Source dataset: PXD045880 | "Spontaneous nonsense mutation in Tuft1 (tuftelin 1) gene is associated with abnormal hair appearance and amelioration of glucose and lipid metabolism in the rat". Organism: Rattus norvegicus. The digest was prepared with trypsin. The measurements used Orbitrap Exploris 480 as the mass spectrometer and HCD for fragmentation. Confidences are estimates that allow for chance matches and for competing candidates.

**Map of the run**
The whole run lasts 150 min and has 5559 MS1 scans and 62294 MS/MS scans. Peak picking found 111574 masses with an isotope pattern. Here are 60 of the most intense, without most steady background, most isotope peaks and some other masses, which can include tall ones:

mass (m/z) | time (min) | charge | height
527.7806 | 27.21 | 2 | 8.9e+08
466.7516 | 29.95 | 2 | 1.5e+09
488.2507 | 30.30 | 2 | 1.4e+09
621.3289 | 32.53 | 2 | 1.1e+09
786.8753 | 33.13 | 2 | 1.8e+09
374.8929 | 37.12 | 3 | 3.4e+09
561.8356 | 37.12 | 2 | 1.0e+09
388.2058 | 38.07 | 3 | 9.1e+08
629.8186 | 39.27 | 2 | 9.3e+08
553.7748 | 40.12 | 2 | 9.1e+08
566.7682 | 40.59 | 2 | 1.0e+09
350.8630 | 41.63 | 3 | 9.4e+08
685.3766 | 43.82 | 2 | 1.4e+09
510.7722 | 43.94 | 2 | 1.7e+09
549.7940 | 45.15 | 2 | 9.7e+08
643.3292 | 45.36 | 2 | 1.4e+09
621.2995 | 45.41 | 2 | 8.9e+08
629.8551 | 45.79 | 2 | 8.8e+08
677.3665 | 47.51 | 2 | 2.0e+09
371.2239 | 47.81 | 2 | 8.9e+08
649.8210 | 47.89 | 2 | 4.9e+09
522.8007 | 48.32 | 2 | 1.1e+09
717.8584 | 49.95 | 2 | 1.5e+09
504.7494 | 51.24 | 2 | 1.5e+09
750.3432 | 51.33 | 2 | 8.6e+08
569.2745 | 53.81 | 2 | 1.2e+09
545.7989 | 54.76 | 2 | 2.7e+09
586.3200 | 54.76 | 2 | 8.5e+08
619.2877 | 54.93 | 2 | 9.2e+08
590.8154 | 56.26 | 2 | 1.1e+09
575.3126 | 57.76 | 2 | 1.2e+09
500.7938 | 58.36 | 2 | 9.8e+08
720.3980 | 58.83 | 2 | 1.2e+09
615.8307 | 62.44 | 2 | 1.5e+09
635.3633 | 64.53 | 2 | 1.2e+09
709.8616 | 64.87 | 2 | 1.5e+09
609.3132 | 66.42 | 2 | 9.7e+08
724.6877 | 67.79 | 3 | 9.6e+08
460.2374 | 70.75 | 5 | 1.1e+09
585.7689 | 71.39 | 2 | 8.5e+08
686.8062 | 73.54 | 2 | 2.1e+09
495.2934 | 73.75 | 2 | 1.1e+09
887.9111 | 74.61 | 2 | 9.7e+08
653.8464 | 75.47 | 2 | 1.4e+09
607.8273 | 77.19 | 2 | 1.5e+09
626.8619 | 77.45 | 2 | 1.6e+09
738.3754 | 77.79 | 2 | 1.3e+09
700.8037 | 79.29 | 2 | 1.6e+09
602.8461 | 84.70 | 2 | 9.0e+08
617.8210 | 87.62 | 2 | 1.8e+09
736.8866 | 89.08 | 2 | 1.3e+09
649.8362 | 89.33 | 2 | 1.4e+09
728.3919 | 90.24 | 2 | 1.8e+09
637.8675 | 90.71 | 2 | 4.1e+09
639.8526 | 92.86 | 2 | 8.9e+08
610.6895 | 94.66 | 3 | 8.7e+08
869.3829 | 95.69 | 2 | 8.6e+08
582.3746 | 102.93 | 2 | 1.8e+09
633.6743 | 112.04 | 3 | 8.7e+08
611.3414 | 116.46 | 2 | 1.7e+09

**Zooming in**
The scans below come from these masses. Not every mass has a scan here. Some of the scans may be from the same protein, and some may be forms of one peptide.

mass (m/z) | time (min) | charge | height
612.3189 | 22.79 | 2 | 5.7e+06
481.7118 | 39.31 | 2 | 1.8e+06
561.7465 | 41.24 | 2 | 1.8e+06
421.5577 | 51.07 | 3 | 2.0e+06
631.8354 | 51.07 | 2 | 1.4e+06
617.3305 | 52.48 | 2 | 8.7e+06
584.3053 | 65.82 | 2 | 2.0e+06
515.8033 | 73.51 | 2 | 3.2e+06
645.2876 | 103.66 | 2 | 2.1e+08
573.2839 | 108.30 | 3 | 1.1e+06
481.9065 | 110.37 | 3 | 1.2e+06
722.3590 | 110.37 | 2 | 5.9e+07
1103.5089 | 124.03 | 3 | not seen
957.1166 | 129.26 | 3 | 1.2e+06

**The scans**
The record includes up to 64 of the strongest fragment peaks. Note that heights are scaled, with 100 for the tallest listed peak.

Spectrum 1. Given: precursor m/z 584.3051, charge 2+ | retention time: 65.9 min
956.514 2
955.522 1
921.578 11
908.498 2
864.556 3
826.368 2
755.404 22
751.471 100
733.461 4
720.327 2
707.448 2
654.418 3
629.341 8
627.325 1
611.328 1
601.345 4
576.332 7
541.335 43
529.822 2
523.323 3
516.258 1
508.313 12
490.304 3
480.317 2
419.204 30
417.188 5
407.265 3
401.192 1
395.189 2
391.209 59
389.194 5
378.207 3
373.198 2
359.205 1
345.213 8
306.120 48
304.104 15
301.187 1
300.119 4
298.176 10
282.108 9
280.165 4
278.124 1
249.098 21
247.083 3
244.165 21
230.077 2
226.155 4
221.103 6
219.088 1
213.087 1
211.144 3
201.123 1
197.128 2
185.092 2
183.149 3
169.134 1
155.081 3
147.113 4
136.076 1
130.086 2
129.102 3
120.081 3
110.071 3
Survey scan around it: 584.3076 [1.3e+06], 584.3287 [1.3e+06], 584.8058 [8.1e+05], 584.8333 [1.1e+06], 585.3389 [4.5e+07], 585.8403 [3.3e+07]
Assignments: 185.092: a2 | 213.087: b2 | 282.108: b3-H2O | 300.119: b3 | 359.205: y3 | 378.207: y7^2+ | 395.189: b4-H2O | 755.404: y7 | 955.522: y9
Possible peptides:
#1 DPSLPGLEPSR, probable
Source protein: Acyl-CoA dehydrogenase family, member 10 (Acad10, A0ABZ3NNP8)

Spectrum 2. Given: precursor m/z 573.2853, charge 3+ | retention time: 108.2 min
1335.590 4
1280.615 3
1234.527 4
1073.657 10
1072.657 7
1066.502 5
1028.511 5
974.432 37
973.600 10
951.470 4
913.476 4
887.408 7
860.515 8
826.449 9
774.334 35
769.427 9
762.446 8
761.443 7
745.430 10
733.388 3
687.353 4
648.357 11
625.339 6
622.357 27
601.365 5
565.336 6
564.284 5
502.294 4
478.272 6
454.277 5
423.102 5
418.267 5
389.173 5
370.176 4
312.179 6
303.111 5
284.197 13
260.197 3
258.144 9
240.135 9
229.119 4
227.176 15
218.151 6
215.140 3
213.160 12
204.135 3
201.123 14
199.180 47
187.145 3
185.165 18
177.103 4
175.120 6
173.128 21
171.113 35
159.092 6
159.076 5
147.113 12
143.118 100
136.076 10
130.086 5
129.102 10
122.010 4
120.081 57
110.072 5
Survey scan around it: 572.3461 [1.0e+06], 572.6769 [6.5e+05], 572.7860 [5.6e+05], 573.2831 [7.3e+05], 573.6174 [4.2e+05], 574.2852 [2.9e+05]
Assignments: 120.081: immonium F | 129.102: y1-H2O | 130.086: y1-NH3 | 143.118: a2 | 147.113: y1 | 159.076: int(TG) | 171.113: b2 | 185.165: int(VL-CO) | 201.123: y2-NH3 | 213.160: int(VL) | 218.151: y2 | 240.135: int(VTG-H2O) | 258.144: int(VTG) | 284.197: b3 | 418.267: y4 | 423.102: int(TGC(mmts)D) | 565.336: y5 | 622.357: y6 | 769.427: y7 | 826.449: y8 | 913.476: y9 | 1028.511: y10 | 1234.527: y12 | 1335.590: y13
Possible peptides:
#1 AVLVTGC(mmts)DSGFGFSLAK, confident
Source protein: D-beta-hydroxybutyrate dehydrogenase, mitochondrial (Bdh1, P29147)
Likely also present: LLGNMIVIVLGHHLGK, 3+, precursor 572.01. Ions: 204.135: y2 | 227.176: b2 | 454.277: y4 | 648.357: y6 | 761.443: y7 | 860.515: y8 | 973.600: y9

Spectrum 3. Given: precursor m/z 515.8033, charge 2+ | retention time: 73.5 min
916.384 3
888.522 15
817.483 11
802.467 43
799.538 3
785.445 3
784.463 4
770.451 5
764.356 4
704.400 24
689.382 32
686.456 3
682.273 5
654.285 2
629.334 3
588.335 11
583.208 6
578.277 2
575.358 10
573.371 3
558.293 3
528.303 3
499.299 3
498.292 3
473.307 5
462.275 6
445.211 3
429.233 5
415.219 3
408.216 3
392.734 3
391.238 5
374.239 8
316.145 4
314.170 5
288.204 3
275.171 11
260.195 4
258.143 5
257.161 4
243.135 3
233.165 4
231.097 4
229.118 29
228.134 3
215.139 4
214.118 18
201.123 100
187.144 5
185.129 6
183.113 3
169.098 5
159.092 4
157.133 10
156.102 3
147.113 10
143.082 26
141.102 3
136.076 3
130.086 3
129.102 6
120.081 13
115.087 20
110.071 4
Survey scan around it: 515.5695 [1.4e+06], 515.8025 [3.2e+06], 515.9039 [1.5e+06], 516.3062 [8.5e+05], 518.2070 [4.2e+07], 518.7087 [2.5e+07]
Assignments: 115.087: a2 | 129.102: y1-H2O | 130.086: y1-NH3 | 143.082: b2 | 147.113: y1 | 214.118: b3 | 260.195: y2 | 314.170: int(ALE) | 391.238: y3 | 445.211: int(EIAM) | 462.275: y4 | 575.358: y5 | 704.400: y6 | 817.483: y7 | 888.522: y8
Possible peptides:
#1 AAALEIAMIK, confident
Source protein: Acyl-CoA dehydrogenase family, member 10 (Acad10, A0ABZ3NNP8)
Likely also present: DILTDVVQK, 2+, precursor 515.79. Ions: 229.118: b2 | 275.171: y2 | 374.239: y3 | 473.307: y4 | 588.335: y5 | 689.382: y6 | 802.467: y7

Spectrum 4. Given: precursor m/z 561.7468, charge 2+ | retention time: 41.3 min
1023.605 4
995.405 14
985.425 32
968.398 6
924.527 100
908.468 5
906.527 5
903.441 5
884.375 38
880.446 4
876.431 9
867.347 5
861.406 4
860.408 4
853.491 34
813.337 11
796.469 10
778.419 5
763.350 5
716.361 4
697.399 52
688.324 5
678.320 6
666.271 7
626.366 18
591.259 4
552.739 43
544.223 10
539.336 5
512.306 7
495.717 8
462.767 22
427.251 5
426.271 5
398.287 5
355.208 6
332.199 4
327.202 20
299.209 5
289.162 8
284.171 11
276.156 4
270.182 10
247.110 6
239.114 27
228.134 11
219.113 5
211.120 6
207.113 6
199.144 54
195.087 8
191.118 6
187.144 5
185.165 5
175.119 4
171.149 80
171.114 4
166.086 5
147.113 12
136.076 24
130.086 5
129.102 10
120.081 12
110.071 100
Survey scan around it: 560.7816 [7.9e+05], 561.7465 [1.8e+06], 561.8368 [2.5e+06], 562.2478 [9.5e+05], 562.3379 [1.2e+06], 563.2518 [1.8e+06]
Assignments: 110.071: immonium H | 120.081: immonium F | 211.120: a2 | 239.114: b2 | 289.162: y2 | 332.199: int(AFI) | 495.717: b8^2+ | 552.739: p-H2O^2+ | 666.271: y5 | 813.337: y6 | 867.347: y7-NH3 | 884.375: y7 | 968.398: y8-NH3 | 985.425: y8
Possible peptides:
#1 HTAFIC(mmts)DRN, confident
Source protein: Phosphopantothenate--cysteine ligase (Ppcs, D4A6X7)
Likely also present: VVAGVASALAHK, 2+, precursor 561.84. Ions: 147.113: y1 | 199.144: b2 | 270.182: b3 | 284.171: y2 | 327.202: b4 | 355.208: y3 | 426.271: b5 | 626.366: y6 | 697.399: y7 | 796.469: y8 | 853.491: y9 | 924.527: y10

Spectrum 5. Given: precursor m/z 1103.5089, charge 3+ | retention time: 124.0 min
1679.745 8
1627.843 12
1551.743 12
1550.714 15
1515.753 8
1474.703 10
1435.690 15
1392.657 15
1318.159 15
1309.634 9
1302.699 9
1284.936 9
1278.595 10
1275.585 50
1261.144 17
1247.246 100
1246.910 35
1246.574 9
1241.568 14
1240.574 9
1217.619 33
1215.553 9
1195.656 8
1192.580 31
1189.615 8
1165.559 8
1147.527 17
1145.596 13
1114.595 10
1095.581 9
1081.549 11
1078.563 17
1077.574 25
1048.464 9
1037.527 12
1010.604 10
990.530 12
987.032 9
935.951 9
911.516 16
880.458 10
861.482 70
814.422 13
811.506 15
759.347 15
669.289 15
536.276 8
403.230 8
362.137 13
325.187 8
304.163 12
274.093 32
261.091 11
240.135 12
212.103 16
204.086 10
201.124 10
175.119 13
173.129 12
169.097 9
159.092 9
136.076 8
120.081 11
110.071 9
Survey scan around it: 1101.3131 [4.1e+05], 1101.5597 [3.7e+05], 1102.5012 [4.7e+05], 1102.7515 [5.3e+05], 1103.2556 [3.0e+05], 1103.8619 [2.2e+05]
Assignments: 110.071: immonium H | 136.076: immonium Y | 175.119: y1 | 261.091: b2 | 362.137: b3 | 536.276: y4 | 880.458: y8 | 987.032: y19^2+ | 1145.596: y22^2+ | 1217.619: y24^2+ | 1261.144: y25^2+ | 1302.699: y12 | 1309.634: y26-NH3^2+ | 1318.159: y26^2+ | 1392.657: y27^2+
Possible peptides:
#1 METYC(mmts)NSGSTDTSSVINAVTHALTAATPYTR, probable
Source protein: D-beta-hydroxybutyrate dehydrogenase, mitochondrial (Bdh1, P29147)

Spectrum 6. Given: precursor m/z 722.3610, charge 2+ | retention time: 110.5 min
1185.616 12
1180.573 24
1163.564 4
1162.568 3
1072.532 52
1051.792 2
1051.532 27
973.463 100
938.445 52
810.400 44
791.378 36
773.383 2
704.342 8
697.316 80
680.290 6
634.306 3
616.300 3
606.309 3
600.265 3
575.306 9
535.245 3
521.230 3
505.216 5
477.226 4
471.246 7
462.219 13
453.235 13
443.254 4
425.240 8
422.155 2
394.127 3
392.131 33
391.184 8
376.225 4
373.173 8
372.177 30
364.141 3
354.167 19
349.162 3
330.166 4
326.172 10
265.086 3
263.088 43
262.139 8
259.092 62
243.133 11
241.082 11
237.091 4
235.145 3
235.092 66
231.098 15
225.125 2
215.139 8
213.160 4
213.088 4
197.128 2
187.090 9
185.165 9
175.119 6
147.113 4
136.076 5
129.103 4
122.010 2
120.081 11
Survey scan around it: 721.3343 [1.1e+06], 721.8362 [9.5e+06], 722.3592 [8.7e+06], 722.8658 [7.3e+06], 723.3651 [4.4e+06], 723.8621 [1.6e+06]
Assignments: 136.076: immonium Y | 175.119: y1 | 185.165: int(IV-CO) | 213.160: int(IV) | 215.139: int(EI-CO) | 225.125: int(EI-H2O) | 231.098: a2 | 241.082: b2-H2O | 243.133: int(EI) | 259.092: b2 | 349.162: y5^2+ | 354.167: b3-H2O | 372.177: b3 | 376.225: int(IVY) | 443.254: a4 | 453.235: b4-H2O | 471.246: b4 | 600.265: y4 | 606.309: a5 | 616.300: b5-H2O | 634.306: b5 | 680.290: y5-NH3 | 697.316: y5 | 810.400: y6 | 973.463: y7 | 1072.532: y8 | 1185.616: y9
Possible peptides:
#1 EEIVYLPC(mmts)IYR, probable
Source protein: Methanethiol oxidase (Selenbp1, Q8VIF7)
Likely also present: C(mmts)LELFSELAEDK, 2+, precursor 721.84. Ions: 147.113: y1 | 262.139: y2 | 263.088: b2 | 391.184: y3 | 392.131: b3 | 462.219: y4 | 505.216: b4 | 575.306: y5 | 704.342: y6 | 791.378: y7 | 938.445: y8 | 1051.532: y9 | 1180.573: y10

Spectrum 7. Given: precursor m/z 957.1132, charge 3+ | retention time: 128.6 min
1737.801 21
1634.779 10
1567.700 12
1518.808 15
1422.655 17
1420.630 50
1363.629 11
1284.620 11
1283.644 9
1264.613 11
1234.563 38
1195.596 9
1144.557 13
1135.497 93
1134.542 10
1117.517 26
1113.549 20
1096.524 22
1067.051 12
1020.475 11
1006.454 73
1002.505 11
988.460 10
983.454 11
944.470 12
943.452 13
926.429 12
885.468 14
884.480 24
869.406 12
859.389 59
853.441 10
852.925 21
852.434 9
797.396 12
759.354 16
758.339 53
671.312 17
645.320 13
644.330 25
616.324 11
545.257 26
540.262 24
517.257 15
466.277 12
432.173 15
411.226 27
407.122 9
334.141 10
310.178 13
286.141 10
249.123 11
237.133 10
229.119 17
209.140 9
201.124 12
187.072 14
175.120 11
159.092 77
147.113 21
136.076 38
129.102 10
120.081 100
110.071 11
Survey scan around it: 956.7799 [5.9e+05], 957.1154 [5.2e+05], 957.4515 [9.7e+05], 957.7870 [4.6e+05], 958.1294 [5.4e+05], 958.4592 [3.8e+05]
Assignments: 120.081: immonium F | 129.102: y1-H2O | 136.076: immonium Y | 147.113: y1 | 159.092: immonium W | 187.072: int(GE) | 201.124: int(IS) | 229.119: int(EV) | 249.123: int(TF) | 286.141: int(GEV) | 310.178: y2 | 334.141: int(FGE) | 411.226: y3 | 432.173: b4 | 517.257: a5 | 540.262: y4 | 545.257: b5 | 644.330: b6 | 671.312: y5 | 758.339: y6 | 859.389: y7 | 926.429: b9-NH3 | 943.452: b9 | 983.454: b10-NH3 | 988.460: y8-H2O | 1006.454: y8 | 1096.524: b11-NH3 | 1113.549: b11 | 1135.497: y9 | 1234.563: y10 | 1283.644: b13-H2O | 1284.620: b13-NH3 | 1363.629: y11 | 1420.630: y12 | 1567.700: y13 | 1634.779: b16 | 1737.801: y15-H2O
Possible peptides:
#1 GMWGLVNNAGISTFGEVEFTSMETYK with an M+1 precursor, probable

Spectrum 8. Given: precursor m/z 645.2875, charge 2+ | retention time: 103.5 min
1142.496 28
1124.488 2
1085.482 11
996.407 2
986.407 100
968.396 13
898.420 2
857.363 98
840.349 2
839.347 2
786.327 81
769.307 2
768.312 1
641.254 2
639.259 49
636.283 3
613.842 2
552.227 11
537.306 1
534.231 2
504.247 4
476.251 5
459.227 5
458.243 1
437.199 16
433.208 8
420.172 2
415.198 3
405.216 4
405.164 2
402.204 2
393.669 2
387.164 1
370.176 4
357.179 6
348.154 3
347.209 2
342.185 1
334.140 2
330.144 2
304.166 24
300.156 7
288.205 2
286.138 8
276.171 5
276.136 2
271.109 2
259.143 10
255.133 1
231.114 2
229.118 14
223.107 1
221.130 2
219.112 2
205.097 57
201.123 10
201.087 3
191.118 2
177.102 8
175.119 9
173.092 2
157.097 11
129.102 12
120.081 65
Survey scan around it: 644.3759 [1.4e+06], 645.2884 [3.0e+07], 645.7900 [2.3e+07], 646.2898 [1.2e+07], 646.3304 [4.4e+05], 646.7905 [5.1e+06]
Assignments: 120.081: immonium F | 129.102: int(GV-CO) | 157.097: int(GV) | 173.092: int(EA-CO) | 175.119: y1 | 177.102: a2 | 191.118: int(AF-CO) | 201.087: int(EA) | 201.123: int(VE-CO) | 205.097: b2 | 219.112: int(AF) | 229.118: int(VE) | 276.171: a3 | 286.138: int(GVE) | 288.205: y2 | 300.156: int(VEA) | 304.166: b3 | 330.144: int(EAF-H2O) | 348.154: int(EAF) | 357.179: int(GVEA) | 393.669: y6^2+ | 415.198: b4-H2O | 420.172: y3-NH3 | 433.208: b4 | 437.199: y3 | 476.251: a5 | 504.247: b5 | 534.231: y9-H2O^2+ | 552.227: y4 | 636.283: p-H2O^2+ | 639.259: y5 | 768.312: y6-H2O | 769.307: y6-NH3 | 786.327: y6 | 839.347: y7-H2O | 840.349: y7-H2O 13C | 857.363: y7 | 968.396: y8-H2O | 986.407: y8 | 1085.482: y9 | 1124.488: y10-H2O | 1142.496: y10
Possible peptides:
#1 FGVEAFSDC(mmts)LR, confident
Source protein: D-beta-hydroxybutyrate dehydrogenase, mitochondrial (Bdh1, P29147)

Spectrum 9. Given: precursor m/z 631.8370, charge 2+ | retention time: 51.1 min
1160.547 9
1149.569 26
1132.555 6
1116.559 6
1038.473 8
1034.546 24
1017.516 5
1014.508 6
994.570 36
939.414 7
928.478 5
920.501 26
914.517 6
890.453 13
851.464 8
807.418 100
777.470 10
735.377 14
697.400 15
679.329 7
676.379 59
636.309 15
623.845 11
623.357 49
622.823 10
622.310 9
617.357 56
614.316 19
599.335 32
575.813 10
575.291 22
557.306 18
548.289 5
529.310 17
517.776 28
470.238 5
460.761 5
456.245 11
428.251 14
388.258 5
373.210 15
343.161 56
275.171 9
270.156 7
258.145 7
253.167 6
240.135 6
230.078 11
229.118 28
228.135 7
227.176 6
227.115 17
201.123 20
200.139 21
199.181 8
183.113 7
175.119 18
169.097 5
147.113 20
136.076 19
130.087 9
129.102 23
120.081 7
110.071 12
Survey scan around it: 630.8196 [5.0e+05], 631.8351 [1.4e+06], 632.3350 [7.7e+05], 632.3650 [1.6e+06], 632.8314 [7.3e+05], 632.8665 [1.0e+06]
Assignments: 120.081: immonium F | 129.102: y1-H2O | 130.087: y1-NH3 | 147.113: y1 | 200.139: int(NL-CO) | 201.123: a2 | 228.135: int(NL) | 229.118: b2 | 230.078: int(DN) | 258.145: y2-H2O | 343.161: b3 | 373.210: y3 | 428.251: a4 | 456.245: b4 | 460.761: y7^2+ | 517.776: y8^2+ | 529.310: y4 | 575.291: y9^2+ | 622.823: p-H2O^2+ | 676.379: y5 | 807.418: y6 | 890.453: b7 | 920.501: y7 | 1017.516: y8-NH3 | 1034.546: y8 | 1116.559: b9 | 1132.555: y9-NH3 | 1149.569: y9
Possible peptides:
#1 LDNLMFRPEK, confident
Source protein: Acyl-CoA dehydrogenase family, member 10 (Acad10, A0ABZ3NNP8)

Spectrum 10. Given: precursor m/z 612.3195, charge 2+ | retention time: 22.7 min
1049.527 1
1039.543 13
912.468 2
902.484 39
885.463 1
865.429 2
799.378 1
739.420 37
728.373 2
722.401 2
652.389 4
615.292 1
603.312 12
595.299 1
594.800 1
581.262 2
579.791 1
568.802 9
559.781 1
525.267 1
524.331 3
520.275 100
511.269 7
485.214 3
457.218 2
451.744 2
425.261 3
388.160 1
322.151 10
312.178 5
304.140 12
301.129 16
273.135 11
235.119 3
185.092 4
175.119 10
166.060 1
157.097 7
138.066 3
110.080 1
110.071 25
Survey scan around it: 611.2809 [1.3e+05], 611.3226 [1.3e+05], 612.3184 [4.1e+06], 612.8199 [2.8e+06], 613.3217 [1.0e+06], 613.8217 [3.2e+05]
Assignments: 110.071: immonium H | 157.097: a2 | 175.119: y1 | 185.092: b2 | 235.119: int(PH) | 273.135: int(HY-CO) | 301.129: int(HY) | 304.140: b3-H2O | 312.178: y2 | 322.151: b3 | 388.160: int(HYS) | 425.261: y3 | 451.744: y7^2+ | 457.218: a4 | 485.214: b4 | 511.269: y8-H2O^2+ | 520.275: y8^2+ | 524.331: y4 | 525.267: b9^2+ | 568.802: y9^2+ | 603.312: p-H2O^2+ | 652.389: y5 | 722.401: y6-NH3 | 739.420: y6 | 799.378: b7 | 885.463: y7-NH3 | 902.484: y7 | 1039.543: y8
Possible peptides:
#1 SPHYSQVIHR, confident
Source protein: Methanethiol oxidase (Selenbp1, Q8VIF7)

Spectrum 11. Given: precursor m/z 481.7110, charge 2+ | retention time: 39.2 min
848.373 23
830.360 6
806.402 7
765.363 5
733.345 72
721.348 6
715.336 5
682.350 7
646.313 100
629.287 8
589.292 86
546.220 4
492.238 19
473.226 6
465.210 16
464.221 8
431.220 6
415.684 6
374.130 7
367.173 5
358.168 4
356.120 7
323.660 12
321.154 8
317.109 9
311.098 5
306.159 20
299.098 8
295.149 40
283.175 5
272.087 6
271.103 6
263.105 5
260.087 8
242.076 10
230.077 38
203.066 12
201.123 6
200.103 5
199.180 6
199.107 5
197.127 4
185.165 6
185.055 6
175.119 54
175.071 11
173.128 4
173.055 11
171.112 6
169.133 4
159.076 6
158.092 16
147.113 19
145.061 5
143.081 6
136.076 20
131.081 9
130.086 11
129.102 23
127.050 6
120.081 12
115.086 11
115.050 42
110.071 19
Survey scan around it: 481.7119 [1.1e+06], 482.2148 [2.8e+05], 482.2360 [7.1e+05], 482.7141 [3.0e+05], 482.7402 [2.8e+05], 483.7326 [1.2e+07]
Assignments: 115.050: b2 | 127.050: int(SG-H2O) | 145.061: int(SG) | 158.092: y1-NH3 | 173.055: int(GD) | 175.071: int(DS-CO) | 175.119: y1 | 185.055: int(DS-H2O) | 203.066: int(DS) | 230.077: b3 | 242.076: int(GDS-H2O) | 260.087: int(GDS) | 295.149: y4^2+ | 299.098: b4-H2O | 306.159: y2 | 317.109: b4 | 323.660: y5^2+ | 356.120: b5-H2O | 358.168: y6-H2O^2+ | 367.173: y6^2+ | 374.130: b5 | 415.684: y7-H2O^2+ | 492.238: y3 | 589.292: y4 | 629.287: y5-NH3 | 646.313: y5 | 715.336: y6-H2O | 733.345: y6 | 830.360: y7-H2O | 848.373: y7
Possible peptides:
#1 GGDSGPWMR, confident
Source protein: Acyl-CoA dehydrogenase family, member 10 (Acad10, A0ABZ3NNP8)

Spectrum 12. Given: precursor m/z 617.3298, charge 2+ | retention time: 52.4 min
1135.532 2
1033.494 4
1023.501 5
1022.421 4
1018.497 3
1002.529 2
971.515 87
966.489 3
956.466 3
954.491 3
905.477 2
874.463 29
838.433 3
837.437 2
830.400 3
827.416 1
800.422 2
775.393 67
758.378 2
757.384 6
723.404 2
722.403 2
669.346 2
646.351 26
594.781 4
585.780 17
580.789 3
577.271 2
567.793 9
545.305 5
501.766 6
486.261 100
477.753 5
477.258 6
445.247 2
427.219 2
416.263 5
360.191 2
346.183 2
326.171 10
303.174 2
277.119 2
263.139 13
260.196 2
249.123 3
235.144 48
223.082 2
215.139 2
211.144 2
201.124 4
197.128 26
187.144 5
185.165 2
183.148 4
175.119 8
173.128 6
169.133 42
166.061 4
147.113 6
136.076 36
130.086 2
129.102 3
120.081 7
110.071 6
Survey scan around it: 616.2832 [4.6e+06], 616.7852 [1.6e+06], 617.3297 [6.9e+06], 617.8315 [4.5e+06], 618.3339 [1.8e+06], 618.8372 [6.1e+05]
Assignments: 136.076: immonium Y | 169.133: int(PV-CO) | 175.119: y1 | 197.128: int(PV) | 235.144: a2 | 263.139: b2 | 303.174: y2 | 326.171: int(PVE) | 360.191: b3 | 416.263: y3 | 427.219: int(PVET) | 477.258: y8-H2O^2+ | 477.753: y8-NH3^2+ | 486.261: y8^2+ | 545.305: y4 | 567.793: y9^2+ | 646.351: y5 | 669.346: int(PVETEL) | 757.384: y6-H2O | 775.393: y6 | 874.463: y7 | 954.491: y8-NH3 | 971.515: y8
Possible peptides:
#1 VYPVETELQR, confident
Source protein: Acyl-CoA dehydrogenase family, member 10 (Acad10, A0ABZ3NNP8)

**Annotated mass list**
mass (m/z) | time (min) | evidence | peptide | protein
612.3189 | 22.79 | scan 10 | SPHYSQVIHR | Selenbp1
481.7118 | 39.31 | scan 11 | GGDSGPWMR | Acad10
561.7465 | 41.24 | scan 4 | HTAFIC(mmts)DRN | Ppcs
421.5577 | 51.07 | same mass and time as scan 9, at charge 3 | LDNLMFRPEK | Acad10
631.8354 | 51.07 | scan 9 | LDNLMFRPEK | Acad10
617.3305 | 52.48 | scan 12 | VYPVETELQR | Acad10
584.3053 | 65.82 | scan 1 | DPSLPGLEPSR | Acad10
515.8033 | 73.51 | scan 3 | AAALEIAMIK | Acad10
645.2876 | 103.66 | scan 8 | FGVEAFSDC(mmts)LR | Bdh1
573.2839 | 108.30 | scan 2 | AVLVTGC(mmts)DSGFGFSLAK | Bdh1
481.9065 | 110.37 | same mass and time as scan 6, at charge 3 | EEIVYLPC(mmts)IYR | Selenbp1
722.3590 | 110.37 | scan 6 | EEIVYLPC(mmts)IYR | Selenbp1
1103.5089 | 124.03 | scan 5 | METYC(mmts)NSGSTDTSSVINAVTHALTAATPYTR | Bdh1
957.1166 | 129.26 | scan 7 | GMWGLVNNAGISTFGEVEFTSMETYK with an M+1 precursor | -

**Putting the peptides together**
- Scans 1, 3, 9, 11 and 12: 5 peptides of Acyl-CoA dehydrogenase family, member 10 (Acad10, A0ABZ3NNP8). These scans cover residues 82-90, 373-383, 466-475, 678-687 and 988-997 of its 1100 residues.
- Scans 2, 5 and 8: 3 peptides of D-beta-hydroxybutyrate dehydrogenase, mitochondrial (Bdh1, P29147). These scans cover residues 57-73, 213-223 and 284-314 of its 343 residues.
- Scans 6 and 10: 2 peptides of Methanethiol oxidase (Selenbp1, Q8VIF7). These scans cover residues 24-34 and 53-62 of its 472 residues.